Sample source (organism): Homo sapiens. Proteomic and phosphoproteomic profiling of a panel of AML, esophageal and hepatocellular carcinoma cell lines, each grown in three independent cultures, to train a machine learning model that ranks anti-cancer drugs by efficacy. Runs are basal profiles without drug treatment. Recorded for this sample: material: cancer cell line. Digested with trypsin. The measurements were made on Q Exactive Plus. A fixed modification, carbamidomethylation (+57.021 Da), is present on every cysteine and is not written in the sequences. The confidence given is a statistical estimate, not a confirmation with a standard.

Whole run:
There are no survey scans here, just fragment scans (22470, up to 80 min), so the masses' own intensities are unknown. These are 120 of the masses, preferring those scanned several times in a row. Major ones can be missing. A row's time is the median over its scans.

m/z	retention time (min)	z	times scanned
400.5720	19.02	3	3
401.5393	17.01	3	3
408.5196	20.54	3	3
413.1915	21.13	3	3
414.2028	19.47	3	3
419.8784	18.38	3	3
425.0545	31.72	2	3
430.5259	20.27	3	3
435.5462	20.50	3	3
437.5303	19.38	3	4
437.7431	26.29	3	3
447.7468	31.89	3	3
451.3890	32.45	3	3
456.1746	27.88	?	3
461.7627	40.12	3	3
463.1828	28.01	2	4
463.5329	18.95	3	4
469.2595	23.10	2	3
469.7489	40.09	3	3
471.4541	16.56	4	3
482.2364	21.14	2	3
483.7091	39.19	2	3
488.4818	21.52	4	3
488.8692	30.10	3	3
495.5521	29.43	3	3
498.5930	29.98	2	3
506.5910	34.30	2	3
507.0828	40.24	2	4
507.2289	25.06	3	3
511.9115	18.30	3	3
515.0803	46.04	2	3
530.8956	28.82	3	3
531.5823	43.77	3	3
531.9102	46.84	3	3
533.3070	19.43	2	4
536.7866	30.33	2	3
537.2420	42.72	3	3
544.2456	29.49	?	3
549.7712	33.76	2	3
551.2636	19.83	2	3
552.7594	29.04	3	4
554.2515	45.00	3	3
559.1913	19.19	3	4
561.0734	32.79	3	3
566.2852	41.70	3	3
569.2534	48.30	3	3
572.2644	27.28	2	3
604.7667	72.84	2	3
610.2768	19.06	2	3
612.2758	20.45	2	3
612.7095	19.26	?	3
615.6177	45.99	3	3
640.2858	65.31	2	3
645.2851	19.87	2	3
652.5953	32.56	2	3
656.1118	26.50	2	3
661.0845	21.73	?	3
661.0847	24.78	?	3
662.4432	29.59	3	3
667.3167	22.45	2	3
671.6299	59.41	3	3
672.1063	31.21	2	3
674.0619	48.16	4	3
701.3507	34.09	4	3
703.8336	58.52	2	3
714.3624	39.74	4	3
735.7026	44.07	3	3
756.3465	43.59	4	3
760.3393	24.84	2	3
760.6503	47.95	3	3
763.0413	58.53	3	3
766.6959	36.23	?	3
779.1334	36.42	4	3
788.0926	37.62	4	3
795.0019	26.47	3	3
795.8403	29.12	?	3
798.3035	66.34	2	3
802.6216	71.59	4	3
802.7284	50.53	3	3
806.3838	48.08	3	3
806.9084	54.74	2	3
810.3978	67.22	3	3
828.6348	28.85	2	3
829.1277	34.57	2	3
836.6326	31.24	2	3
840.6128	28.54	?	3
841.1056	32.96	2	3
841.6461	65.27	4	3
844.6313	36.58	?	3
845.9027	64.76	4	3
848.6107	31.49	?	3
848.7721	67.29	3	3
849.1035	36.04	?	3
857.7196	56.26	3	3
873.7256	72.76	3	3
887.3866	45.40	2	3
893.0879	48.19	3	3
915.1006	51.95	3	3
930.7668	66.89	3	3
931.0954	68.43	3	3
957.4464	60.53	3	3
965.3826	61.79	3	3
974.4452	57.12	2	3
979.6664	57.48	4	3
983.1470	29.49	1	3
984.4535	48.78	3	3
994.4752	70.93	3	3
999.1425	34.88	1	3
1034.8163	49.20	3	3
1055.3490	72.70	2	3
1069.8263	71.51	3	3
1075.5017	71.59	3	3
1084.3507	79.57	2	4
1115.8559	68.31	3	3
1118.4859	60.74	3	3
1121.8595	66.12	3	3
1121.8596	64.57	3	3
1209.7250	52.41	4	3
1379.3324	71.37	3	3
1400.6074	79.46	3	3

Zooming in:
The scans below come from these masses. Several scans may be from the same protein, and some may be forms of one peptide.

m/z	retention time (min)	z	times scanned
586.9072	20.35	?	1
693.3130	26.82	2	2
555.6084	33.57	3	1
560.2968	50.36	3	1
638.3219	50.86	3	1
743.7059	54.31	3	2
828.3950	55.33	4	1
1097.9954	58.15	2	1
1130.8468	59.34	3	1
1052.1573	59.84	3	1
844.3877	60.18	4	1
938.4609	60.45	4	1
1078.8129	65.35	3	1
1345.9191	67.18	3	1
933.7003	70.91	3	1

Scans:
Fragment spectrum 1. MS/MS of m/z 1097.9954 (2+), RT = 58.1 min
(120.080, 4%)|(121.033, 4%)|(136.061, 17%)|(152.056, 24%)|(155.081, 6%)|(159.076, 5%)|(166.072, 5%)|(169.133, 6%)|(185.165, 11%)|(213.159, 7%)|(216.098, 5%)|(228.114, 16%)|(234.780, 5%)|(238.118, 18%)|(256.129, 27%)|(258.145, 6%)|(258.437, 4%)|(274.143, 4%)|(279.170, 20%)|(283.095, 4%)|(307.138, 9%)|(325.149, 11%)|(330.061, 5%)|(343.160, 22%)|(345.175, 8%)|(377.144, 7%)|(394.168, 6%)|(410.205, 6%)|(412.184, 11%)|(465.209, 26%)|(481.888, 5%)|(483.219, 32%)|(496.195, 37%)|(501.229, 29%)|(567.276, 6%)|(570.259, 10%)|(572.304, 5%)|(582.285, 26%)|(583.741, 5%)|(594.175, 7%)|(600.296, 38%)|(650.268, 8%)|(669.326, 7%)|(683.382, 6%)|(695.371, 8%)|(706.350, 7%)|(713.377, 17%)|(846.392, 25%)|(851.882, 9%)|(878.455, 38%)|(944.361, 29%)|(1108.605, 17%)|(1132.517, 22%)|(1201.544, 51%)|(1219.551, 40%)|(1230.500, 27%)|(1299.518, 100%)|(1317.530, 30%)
Peak identities:
1299.518 b13-H2O
1219.551 b13-H3PO4
878.455 y9
496.195 b5-H3PO4
1317.530 b13
944.361 b9
501.229 internal PGTSSA
1230.500 b12
256.129 internal ASP
846.392 b9-H3PO4
1132.517 b12-H3PO4
343.160 internal SPGT
279.170 y2
238.118 internal ASP-H2O
185.165 internal VL-CO
650.268 b7-H3PO4
345.175 internal SSAV
213.159 internal VL
594.175 b5
155.081 internal PG
258.145 internal SAV
216.098 internal SQ
159.076 internal AS
120.080 imm. F
Likeliest peptide: SMAHS(ph)PGPVSQASPGTSSAVLF
Probability: 80%
Alternatives: S(ph)MAHSPGPVSQASPGTSSAVLF (5%)
Too few site-determining ions to place the modification firmly.
From: [F-actin]-monooxygenase MICAL1 (MICAL1, Q8TDZ2)

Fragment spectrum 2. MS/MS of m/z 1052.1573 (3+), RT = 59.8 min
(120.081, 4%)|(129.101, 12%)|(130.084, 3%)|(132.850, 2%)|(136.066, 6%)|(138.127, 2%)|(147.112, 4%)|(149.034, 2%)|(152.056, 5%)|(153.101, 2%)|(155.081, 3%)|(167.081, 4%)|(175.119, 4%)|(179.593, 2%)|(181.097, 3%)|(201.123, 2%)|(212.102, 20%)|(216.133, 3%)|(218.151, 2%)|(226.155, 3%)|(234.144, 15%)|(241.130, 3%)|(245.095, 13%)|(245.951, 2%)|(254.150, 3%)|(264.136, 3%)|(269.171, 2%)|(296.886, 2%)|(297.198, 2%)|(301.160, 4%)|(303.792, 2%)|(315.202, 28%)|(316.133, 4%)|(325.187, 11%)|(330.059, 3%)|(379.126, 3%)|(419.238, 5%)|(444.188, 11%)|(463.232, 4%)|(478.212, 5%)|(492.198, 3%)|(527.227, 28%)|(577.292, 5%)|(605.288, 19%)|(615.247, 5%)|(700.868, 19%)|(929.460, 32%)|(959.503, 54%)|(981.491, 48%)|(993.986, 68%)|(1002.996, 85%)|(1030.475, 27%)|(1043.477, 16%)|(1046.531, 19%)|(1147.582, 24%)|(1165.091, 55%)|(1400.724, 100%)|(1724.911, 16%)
Peak identities:
1400.724 y14
1165.091 y22^2
959.503 y9
1147.582 y11
700.868 y14^2
1046.531 y10
605.288 internal PPCHL
1724.911 y17
234.144 y2
129.101 y1-H2O
444.188 internal PM(ox)AQ
325.187 internal LPN
478.212 y4
316.133 internal PM(ox)A
147.112 y1
492.198 internal PPCH
254.150 internal PGV
130.084 y1-NH3
216.133 y2-H2O
Likeliest peptide: NS(ph)PM(ox)AQTPPCHLPNIPGVTSPGTLIEDSK
Probability: 55%
Alternatives: NSPM(ox)AQT(ph)PPCHLPNIPGVTSPGTLIEDSK (35%)
Too few site-determining ions to place the modification firmly.
From: Eukaryotic translation initiation factor 4E-binding protein 2 (EIF4EBP2, Q13542)

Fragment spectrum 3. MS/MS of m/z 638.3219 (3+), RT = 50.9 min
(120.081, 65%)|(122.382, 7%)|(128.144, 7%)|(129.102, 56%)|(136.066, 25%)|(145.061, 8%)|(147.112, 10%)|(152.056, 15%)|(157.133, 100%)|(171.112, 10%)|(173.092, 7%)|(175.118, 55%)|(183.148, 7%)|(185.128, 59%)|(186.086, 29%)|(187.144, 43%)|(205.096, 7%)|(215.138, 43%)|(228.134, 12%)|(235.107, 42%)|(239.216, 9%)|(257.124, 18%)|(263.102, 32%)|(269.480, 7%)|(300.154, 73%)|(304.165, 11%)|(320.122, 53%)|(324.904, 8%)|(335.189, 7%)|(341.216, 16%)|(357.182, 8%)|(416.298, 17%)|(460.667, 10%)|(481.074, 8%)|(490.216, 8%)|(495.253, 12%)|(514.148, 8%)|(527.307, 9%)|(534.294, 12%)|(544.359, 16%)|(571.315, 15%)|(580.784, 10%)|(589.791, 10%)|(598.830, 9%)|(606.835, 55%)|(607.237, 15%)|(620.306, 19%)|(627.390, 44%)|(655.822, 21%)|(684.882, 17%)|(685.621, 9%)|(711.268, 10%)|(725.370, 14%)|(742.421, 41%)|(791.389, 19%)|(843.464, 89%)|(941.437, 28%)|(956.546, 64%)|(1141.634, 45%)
Peak identities:
157.133 a2
843.464 y7-H3PO4
300.154 b3
120.081 imm. F
956.546 y8-H3PO4
185.128 b2
175.118 y1
606.835 y11-H3PO4^2
320.122 internal DFG
1141.634 y10-H3PO4
627.390 y5-H3PO4
215.138 internal LT
187.144 internal LT-CO
235.107 internal DF-CO
742.421 y6-H3PO4
263.102 internal DF
186.086 internal GQ
941.437 y7
655.822 y11^2
620.306 y10^2
257.124 internal AGQ
684.882 y13-H3PO4^2
416.298 y3
544.359 y4
571.315 y10-H3PO4^2
725.370 y5
228.134 internal GVA
304.165 internal FGV
171.112 internal VA
205.096 internal FG
Likeliest peptide: LADFGVAGQLTDT(ph)QIKR
Probability: 99%
From: Serine/threonine-protein kinase 26 (STK26, Q9P289) (or a close relative)

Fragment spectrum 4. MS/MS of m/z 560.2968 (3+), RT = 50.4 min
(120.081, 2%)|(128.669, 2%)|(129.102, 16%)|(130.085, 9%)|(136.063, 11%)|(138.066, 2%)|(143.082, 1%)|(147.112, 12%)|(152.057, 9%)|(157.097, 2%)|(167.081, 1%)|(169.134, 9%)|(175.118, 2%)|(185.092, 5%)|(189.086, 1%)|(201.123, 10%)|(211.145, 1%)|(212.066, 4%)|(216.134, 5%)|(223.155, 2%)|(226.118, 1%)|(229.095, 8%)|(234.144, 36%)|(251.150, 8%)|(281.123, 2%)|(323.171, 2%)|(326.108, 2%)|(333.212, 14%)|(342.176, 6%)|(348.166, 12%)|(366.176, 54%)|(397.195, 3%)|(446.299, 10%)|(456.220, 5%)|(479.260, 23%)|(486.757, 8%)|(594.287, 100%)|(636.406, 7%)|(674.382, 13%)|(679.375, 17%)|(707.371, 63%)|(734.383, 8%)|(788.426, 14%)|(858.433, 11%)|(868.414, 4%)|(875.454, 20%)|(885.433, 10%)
Peak identities:
594.287 b5
707.371 b6
366.176 b3
234.144 y2
479.260 b4
875.454 y8
679.375 a6
129.102 y1-H2O
333.212 y3
788.426 y7
674.382 y6
348.166 b3-H2O
147.112 y1
858.433 y8-NH3
446.299 y4
201.123 a2
130.085 y1-NH3
251.150 internal IH
486.757 y9^2
342.176 internal NNL
216.134 y2-H2O
185.092 internal PS
456.220 internal NNNL
223.155 internal IH-CO
157.097 internal PS-CO
211.145 internal LP
167.081 internal PS-H2O
Likeliest peptide: DIHLDLPSNNNLVSK
Probability: 99%
From: Protein SON (SON, P18583)

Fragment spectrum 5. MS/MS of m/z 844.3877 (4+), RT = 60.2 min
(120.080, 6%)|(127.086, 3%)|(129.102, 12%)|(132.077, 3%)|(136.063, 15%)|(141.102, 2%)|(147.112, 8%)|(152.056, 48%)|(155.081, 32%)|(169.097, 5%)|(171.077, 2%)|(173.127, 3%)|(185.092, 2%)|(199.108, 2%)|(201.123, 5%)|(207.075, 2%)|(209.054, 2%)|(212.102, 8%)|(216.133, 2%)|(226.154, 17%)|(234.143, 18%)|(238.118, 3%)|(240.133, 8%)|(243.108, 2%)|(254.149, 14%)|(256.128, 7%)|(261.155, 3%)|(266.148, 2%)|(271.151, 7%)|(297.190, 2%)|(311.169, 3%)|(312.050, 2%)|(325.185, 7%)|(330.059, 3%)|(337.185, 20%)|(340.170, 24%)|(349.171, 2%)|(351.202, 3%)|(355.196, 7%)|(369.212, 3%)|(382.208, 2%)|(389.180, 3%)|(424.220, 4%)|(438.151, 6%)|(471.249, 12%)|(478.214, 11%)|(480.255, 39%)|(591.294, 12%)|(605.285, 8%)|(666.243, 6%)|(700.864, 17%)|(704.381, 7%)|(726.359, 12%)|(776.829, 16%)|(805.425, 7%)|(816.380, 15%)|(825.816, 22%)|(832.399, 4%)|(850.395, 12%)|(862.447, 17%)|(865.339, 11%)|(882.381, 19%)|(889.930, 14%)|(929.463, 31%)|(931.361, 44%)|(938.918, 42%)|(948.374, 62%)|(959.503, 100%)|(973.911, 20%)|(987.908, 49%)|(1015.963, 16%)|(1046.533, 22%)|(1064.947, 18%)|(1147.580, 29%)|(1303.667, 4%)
Peak identities:
959.503 y9
948.374 b8-H3PO4
987.908 b16^2
931.361 b15^2
938.918 b16-H3PO4^2
480.255 y9^2
155.081 internal PG
1147.580 y11
340.170 b3-H3PO4
825.816 b13^2
1046.533 y10
882.381 b15-H3PO4^2
1064.947 b18^2
234.143 y2
700.864 y14^2
862.447 y8
776.829 b13-H3PO4^2
1015.963 b18-H3PO4^2
254.149 internal PGV
129.102 y1-H2O
471.249 y9-H2O^2
591.294 y5
478.214 y4
865.339 b7
147.112 y1
605.285 internal PPCHL
212.102 internal PN
805.425 y7
271.151 b2
355.196 internal PGVT
704.381 y6
325.185 internal LPN
256.128 internal PGT
438.151 b3
666.243 b5
201.123 internal VT
1303.667 y13
369.212 internal PGTL
238.118 internal PGT-H2O
127.086 internal PG-CO
173.127 internal VT-CO
382.208 internal NIPG
349.171 y3
216.133 y2-H2O
185.092 internal SP
Likeliest peptide: RNS(ph)PMAQT(ph)PPCHLPNIPGVTSPGTLIEDSK
Probability: 99%
From: Eukaryotic translation initiation factor 4E-binding protein 2 (EIF4EBP2, Q13542)

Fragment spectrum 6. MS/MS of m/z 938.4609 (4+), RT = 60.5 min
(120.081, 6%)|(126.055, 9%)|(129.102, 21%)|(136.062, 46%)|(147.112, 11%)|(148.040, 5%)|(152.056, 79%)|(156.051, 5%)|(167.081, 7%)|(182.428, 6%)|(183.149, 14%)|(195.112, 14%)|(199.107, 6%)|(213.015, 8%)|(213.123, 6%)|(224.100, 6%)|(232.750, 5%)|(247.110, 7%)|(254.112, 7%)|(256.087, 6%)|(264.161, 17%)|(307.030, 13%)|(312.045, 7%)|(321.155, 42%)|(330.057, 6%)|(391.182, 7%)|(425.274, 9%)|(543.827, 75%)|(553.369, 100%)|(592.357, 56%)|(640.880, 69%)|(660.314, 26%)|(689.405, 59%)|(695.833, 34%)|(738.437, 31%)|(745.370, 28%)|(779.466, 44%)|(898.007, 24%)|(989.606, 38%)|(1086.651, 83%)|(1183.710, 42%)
Peak identities:
553.369 y5
1086.651 y10
543.827 y10^2
640.880 y12^2
689.405 y13^2
592.357 y11^2
779.466 y7
1183.710 y11
989.606 y9
898.007 y18-H3PO4^2
129.102 y1-H2O
195.112 internal PP
147.112 y1
Likeliest peptide: KPSKYPLCSADAAVSTT(ph)PPGS(ph)PPPPPPLPEPPVLK via the M+1 peak
Probability: 30%
Alternatives: KPSKYPLCSADAAVS(ph)TTPPGS(ph)PPPPPPLPEPPVLK via the M+1 peak (15%); KPSKY(ph)PLCSADAAVSTTPPGS(ph)PPPPPPLPEPPVLK via the M+1 peak (10%); KPSKYPLCS(ph)ADAAVSTTPPGS(ph)PPPPPPLPEPPVLK via the M+1 peak (10%); other (35%)
Too few site-determining ions to place the modification firmly.
From: Death-inducer obliterator 1 (DIDO1, Q9BTC0), if the peptide is right

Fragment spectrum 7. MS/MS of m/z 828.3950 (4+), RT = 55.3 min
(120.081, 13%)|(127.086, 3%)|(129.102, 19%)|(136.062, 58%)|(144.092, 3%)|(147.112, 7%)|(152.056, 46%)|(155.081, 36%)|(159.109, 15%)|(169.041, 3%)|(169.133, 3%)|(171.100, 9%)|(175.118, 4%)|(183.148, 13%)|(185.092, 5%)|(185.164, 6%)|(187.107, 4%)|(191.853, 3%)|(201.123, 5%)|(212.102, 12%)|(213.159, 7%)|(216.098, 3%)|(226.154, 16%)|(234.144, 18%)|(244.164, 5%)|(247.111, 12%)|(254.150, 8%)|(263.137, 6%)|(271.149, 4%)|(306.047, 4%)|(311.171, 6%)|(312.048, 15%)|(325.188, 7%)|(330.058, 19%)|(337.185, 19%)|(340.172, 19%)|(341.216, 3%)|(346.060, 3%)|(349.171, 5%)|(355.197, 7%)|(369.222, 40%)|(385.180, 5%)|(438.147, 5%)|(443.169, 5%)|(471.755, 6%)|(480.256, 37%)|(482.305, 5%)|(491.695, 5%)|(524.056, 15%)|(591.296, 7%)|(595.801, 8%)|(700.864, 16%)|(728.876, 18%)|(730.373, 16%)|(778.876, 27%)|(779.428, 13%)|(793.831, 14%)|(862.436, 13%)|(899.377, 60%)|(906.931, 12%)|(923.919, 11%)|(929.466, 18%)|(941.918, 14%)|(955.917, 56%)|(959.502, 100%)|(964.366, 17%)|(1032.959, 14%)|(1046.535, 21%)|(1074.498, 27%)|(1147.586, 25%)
Against scan 5, the neutral mass is about 63.97 Da lighter. Recurring here: that scan's y2, y3, y5, y9, y9^2, y10, y11 and y14^2. Moved by the same mass, divided by the ion's charge: scan 5's b13^2 to 793.831, b15^2 to 899.377, b16^2 to 955.917, b18^2 to 1032.959.
Peak identities:
959.502 y9
899.377 b15^2
955.917 b16^2
480.256 y9^2
155.081 internal PG
1147.586 y11
1046.535 y10
129.102 y1-H2O
340.172 b3-H3PO4
234.144 y2
964.366 b8-H2O
700.864 y14^2
1032.959 b18^2
793.831 b13^2
906.931 b16-H3PO4^2
212.102 internal PN
254.150 internal PGV
591.296 y5
147.112 y1
325.188 internal LPN
355.197 internal PGVT
201.123 internal VT
185.092 internal SP
491.695 b8^2
349.171 y3
438.147 b3
271.149 b2
127.086 internal PG-CO
Likeliest peptide: RNS(ph)PM(ox)AQTPPCHLPNIPGVTSPGTLIEDSK
Probability: 98%
From: Eukaryotic translation initiation factor 4E-binding protein 2 (EIF4EBP2, Q13542)

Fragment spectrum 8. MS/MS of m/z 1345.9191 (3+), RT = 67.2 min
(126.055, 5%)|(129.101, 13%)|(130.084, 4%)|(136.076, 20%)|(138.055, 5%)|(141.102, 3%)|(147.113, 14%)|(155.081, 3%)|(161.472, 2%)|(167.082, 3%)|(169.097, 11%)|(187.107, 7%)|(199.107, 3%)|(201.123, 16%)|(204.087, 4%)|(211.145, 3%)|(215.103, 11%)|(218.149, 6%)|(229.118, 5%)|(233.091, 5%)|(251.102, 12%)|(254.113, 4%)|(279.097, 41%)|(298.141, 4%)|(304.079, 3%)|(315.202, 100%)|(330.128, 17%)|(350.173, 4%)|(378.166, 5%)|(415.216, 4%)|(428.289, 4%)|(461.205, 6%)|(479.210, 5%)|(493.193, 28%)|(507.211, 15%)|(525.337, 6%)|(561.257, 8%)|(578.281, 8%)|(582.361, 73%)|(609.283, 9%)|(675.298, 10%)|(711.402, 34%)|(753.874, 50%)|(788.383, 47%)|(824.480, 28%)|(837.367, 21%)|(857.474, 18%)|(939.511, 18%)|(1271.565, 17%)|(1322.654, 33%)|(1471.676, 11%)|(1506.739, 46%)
Peak identities:
315.202 y3
582.361 y6
753.874 y16-H3PO4^2
788.383 b7-H2O
1506.739 y16-H3PO4
279.097 b2
711.402 y7
1322.654 y14-H3PO4
824.480 y8
493.193 b4
837.367 y17-H3PO4^2
136.076 imm. Y
939.511 y9
330.128 internal DVD
201.123 y2-NH3
147.113 y1
129.101 y1-H2O
251.102 a2
215.103 internal DV
169.097 internal PA
675.298 b6-H2O
187.107 internal DV-CO
218.149 y2
525.337 y5
229.118 internal DL
378.166 b3
350.173 a3
130.084 y1-NH3
415.216 internal VDLS
428.289 y4
141.102 internal PA-CO
211.145 internal PL
155.081 internal GP
Likeliest peptide: YDVDLSLTTQDTEHDMVISTS(ph)PSGGS(ph)EADIEGPLPAK
Probability: 20%
Alternatives: YDVDLS(ph)LTTQDTEHDMVISTSPSGGS(ph)EADIEGPLPAK (15%); YDVDLSLTTQDTEHDMVIS(ph)TSPSGGS(ph)EADIEGPLPAK (10%); YDVDLSLTTQDTEHDMVISTS(ph)PS(ph)GGSEADIEGPLPAK (10%); other (45%)
Too few site-determining ions to place the modification firmly.
From: Protein SON (SON, P18583), if the peptide is right

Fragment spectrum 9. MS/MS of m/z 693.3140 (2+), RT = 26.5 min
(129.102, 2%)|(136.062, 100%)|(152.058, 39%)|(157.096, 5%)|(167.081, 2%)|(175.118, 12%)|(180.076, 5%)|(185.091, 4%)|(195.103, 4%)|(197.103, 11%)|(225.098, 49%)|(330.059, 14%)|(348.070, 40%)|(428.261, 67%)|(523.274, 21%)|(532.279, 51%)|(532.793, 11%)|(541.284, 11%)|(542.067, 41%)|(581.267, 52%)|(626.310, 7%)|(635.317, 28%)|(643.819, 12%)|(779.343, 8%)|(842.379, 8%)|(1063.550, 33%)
Peak identities:
428.261 y4
581.267 y11^2
532.279 y11-H3PO4^2
225.098 b2
1063.550 y11-H3PO4
175.118 y1
197.103 a2
779.343 y7
157.096 internal GV
185.091 internal SP
167.081 internal SP-H2O
129.102 internal GV-CO
Likeliest peptide: HSPPSTPSS(ph)PGVR
Probability: 75%
Alternatives: HSPPSTPS(ph)SPGVR (5%); other (20%)
Too few site-determining ions to place the modification firmly.
From: CapZ-interacting protein (RCSD1, Q6JBY9), if the peptide is right

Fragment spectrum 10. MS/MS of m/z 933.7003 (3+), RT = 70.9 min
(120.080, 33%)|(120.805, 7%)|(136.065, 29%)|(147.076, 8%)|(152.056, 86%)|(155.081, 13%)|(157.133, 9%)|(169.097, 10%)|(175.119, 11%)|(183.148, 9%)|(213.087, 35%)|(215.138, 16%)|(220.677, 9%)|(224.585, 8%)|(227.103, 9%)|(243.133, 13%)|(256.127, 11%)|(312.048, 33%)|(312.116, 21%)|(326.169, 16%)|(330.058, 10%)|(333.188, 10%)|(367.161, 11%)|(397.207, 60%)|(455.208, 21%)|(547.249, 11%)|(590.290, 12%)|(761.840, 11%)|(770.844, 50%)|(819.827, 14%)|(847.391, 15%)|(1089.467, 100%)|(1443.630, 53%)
Peak identities:
397.207 internal AIPD
1443.630 y13-H3PO4
770.844 y14-H3PO4^2
213.087 a2
312.116 b3
326.169 internal IPD
847.391 y7
590.290 y5
175.119 y1
333.188 y3
Likeliest peptide: (pyro)-QEAIPDLEDS(ph)PPVSDS(ph)EEQQESAR
Probability: 45%
Alternatives: (pyro)-QEAIPDLEDS(ph)PPVS(ph)DSEEQQESAR (40%)
Too few site-determining ions to place the modification firmly.
From: Death-inducer obliterator 1 (DIDO1, Q9BTC0)

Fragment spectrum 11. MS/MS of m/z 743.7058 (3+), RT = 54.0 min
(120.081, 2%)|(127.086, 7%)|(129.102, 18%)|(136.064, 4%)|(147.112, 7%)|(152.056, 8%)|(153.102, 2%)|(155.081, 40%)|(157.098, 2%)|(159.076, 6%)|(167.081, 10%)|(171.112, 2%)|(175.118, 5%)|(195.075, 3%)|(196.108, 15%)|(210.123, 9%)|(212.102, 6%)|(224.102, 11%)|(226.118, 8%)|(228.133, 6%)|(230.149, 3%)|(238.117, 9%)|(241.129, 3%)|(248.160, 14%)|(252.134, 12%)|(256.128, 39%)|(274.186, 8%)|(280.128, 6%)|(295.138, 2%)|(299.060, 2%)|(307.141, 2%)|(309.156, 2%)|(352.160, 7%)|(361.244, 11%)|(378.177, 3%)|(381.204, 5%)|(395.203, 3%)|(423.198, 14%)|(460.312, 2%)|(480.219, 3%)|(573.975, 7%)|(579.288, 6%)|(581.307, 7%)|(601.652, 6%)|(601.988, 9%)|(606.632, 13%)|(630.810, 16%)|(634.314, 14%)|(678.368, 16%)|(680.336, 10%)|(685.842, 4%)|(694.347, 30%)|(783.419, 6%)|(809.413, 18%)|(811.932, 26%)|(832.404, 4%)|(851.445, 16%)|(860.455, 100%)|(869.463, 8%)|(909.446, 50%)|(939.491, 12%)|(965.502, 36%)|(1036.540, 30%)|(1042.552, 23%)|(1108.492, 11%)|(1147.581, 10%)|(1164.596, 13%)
Peak identities:
129.102 y1-H2O
248.160 y2
361.244 y3
210.123 b3-H2O
147.112 y1
228.133 b3
230.149 y2-H2O
460.312 y4
153.102 b2-H2O
171.112 b2
Likeliest peptide: GIGKT(ph)STNSSKN(deam)LSESPVITK
Probability: 35%
Alternatives: GIGKT(ph)STN(deam)SSKNLSESPVITK (20%); GIGKTSTNSS(ph)KNLSESPVITK via the M+1 peak (10%); GIGKTSTNS(ph)SKNLSESPVITK via the M+1 peak (5%); other (30%)
From: Nucleosome-remodeling factor subunit BPTF (BPTF, Q12830), if the peptide is right

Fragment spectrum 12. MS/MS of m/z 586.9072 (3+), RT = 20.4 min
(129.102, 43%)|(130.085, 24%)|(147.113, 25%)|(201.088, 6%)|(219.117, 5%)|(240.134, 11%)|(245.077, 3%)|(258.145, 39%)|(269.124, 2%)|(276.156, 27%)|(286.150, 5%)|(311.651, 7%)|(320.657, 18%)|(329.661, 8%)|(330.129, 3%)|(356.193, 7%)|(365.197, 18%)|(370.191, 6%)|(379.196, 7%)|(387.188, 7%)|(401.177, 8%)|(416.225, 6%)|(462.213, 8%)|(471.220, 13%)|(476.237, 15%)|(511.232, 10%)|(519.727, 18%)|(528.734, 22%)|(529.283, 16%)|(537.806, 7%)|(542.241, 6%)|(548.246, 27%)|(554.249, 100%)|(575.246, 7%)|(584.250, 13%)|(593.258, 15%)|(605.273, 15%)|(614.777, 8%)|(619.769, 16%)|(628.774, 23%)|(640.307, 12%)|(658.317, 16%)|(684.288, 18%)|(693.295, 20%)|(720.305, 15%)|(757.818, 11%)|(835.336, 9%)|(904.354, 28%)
Peak identities:
554.249 prec-H3PO4^3
129.102 y1-H2O
258.145 y2-H2O
904.354 y8-H3PO4
276.156 y2
147.113 y1
130.085 y1-NH3
628.774 b11-H3PO4^2
528.734 b9-H3PO4^2
693.295 b12-H3PO4^2
320.657 b5-H2O^2
529.283 b4
658.317 b5
476.237 y4
720.305 y6
593.258 b10-H3PO4^2
605.273 y5
471.220 b8-H3PO4^2
640.307 b5-H2O
757.818 b13-H3PO4^2
835.336 y7
401.177 b3
329.661 b5^2
379.196 b6^2
387.188 y3-H2O
201.088 internal EA
370.191 b6-H2O^2
286.150 b2
330.129 internal EAE
245.077 internal DE
269.124 b2-NH3
Likeliest peptide: ERDKEVS(ph)DDEAEEK
Probability: 99%
From: Heat shock protein HSP 90-alpha (HSP90AA1, P07900)

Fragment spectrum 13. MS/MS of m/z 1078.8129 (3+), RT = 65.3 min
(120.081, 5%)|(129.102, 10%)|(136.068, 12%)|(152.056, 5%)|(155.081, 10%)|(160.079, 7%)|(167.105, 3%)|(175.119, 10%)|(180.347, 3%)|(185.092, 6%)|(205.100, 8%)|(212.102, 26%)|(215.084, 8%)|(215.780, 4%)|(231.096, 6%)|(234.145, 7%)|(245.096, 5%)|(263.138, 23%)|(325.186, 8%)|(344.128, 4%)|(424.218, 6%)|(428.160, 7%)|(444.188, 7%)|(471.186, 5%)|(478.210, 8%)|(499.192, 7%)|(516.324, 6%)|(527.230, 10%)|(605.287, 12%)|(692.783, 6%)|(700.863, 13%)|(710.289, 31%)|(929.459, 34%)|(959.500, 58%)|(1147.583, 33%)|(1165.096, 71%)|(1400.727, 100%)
Compared with scan 7, this peptide measures about 76.13 Da lighter. The peaks in common include that scan's y2, y9, y11 and y14^2.
Peak identities:
1400.727 y14
1165.096 y22^2
959.500 y9
1147.583 y11
212.102 internal PN
700.863 y14^2
605.287 internal PPCHL
129.102 y1-H2O
155.081 internal PG
478.210 y4
325.186 internal LPN
428.160 b4-H3PO4
234.145 y2
499.192 b5-H3PO4
444.188 internal PM(ox)AQ
231.096 y4-NH3^2
185.092 internal SP
245.096 internal PM(ox)
Likeliest peptide: NS(ph)PM(ox)AQT(ph)PPCHLPNIPGVTSPGTLIEDSK
Probability: 90%
From: Eukaryotic translation initiation factor 4E-binding protein 2 (EIF4EBP2, Q13542)

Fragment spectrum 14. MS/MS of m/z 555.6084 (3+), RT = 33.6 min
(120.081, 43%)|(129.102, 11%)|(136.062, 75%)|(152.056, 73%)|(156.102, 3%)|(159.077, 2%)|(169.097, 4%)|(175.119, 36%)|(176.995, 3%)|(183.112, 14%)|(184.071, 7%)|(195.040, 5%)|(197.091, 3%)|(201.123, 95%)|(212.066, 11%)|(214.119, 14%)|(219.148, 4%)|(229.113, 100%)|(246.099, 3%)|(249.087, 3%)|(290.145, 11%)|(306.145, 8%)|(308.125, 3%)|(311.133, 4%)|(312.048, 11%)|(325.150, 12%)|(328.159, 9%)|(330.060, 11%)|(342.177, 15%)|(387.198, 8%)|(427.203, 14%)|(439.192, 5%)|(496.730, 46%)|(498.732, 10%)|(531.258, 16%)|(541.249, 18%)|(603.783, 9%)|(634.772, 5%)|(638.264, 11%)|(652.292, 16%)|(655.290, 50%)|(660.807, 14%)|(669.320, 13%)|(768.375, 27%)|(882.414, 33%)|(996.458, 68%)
Peak identities:
201.123 a2
996.458 y8
655.290 y5
175.119 y1
882.414 y7
768.375 y6
541.249 y4
342.177 internal NNL
214.119 internal VN
427.203 y3
660.807 y11-NH3^2
669.320 y11^2
290.145 y2
638.264 y5-NH3
498.732 y8^2
328.159 internal VNN
603.783 y10-NH3^2
Likeliest peptide: VEVNNLNNLNNHDR
Probability: 99%
From: Eukaryotic translation initiation factor 4E-binding protein 2 (EIF4EBP2, Q13542)

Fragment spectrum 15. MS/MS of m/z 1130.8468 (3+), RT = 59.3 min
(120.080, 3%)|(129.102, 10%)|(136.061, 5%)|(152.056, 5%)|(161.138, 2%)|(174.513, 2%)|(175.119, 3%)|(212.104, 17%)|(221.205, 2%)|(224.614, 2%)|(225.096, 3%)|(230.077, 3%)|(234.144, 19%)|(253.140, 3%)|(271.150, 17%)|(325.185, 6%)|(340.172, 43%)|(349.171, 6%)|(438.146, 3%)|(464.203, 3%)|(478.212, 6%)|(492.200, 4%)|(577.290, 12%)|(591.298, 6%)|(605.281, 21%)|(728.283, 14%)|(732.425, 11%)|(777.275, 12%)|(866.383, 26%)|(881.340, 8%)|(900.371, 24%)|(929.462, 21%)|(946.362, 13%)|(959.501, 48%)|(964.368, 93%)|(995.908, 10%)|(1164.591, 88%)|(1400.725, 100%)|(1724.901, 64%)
Compared with scan 7, the neutral mass is about 79.97 Da heavier. The peaks in common include that scan's b2, b3, y2, y3, y5 and y9. Moved by the same mass, divided by the ion's charge: that scan's b16^2 to 995.908.
Peak identities:
1400.725 y14
964.368 b8-H3PO4
1724.901 y17
959.501 y9
340.172 b3-H3PO4
605.281 internal PPCHL
234.144 y2
212.104 internal PN
271.150 b2
728.283 b12-H3PO4^2
777.275 b12^2
129.102 y1-H2O
995.908 b16^2
881.340 b7
325.185 internal LPN
478.212 y4
349.171 y3
591.298 y5
492.200 internal PPCH
438.146 b3
253.140 b2-H2O
Likeliest peptide: RNS(ph)PM(ox)AQT(ph)PPCHLPNIPGVTSPGTLIEDSK
Probability: 90%
From: Eukaryotic translation initiation factor 4E-binding protein 2 (EIF4EBP2, Q13542)

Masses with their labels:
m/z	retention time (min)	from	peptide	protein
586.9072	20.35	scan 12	ERDKEVS(ph)DDEAEEK	HSP90AA1
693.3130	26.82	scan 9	HSPPSTPSS(ph)PGVR (uncertain)	RCSD1, if the peptide is right
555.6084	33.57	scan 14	VEVNNLNNLNNHDR	EIF4EBP2
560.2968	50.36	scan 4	DIHLDLPSNNNLVSK	SON
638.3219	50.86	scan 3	LADFGVAGQLTDT(ph)QIKR	STK26 (or a close relative)
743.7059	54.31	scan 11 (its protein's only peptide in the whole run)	GIGKT(ph)STNSSKN(deam)LSESPVITK (only a guess)	BPTF, if the peptide is right (rests on one peptide)
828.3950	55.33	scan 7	RNS(ph)PM(ox)AQTPPCHLPNIPGVTSPGTLIEDSK	EIF4EBP2
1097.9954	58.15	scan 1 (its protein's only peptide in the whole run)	SMAHS(ph)PGPVSQASPGTSSAVLF (site uncertain)	MICAL1 (rests on one peptide)
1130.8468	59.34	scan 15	RNS(ph)PM(ox)AQT(ph)PPCHLPNIPGVTSPGTLIEDSK	EIF4EBP2
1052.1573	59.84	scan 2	NS(ph)PM(ox)AQTPPCHLPNIPGVTSPGTLIEDSK (site uncertain)	EIF4EBP2
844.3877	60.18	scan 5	RNS(ph)PMAQT(ph)PPCHLPNIPGVTSPGTLIEDSK	EIF4EBP2
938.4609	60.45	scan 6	KPSKYPLCSADAAVSTT(ph)PPGS(ph)PPPPPPLPEPPVLK via the M+1 peak (only a guess)	DIDO1, if the peptide is right
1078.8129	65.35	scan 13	NS(ph)PM(ox)AQT(ph)PPCHLPNIPGVTSPGTLIEDSK	EIF4EBP2
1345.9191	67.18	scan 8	YDVDLSLTTQDTEHDMVISTS(ph)PSGGS(ph)EADIEGPLPAK (only a guess)	SON, if the peptide is right
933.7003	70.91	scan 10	(pyro)-QEAIPDLEDS(ph)PPVSDS(ph)EEQQESAR (site uncertain)	DIDO1

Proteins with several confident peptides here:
- Scans 2, 5, 7, 13, 14 and 15: 3 peptides of Eukaryotic translation initiation factor 4E-binding protein 2 (EIF4EBP2, Q13542). These scans cover residues 63-106 of its 120 residues.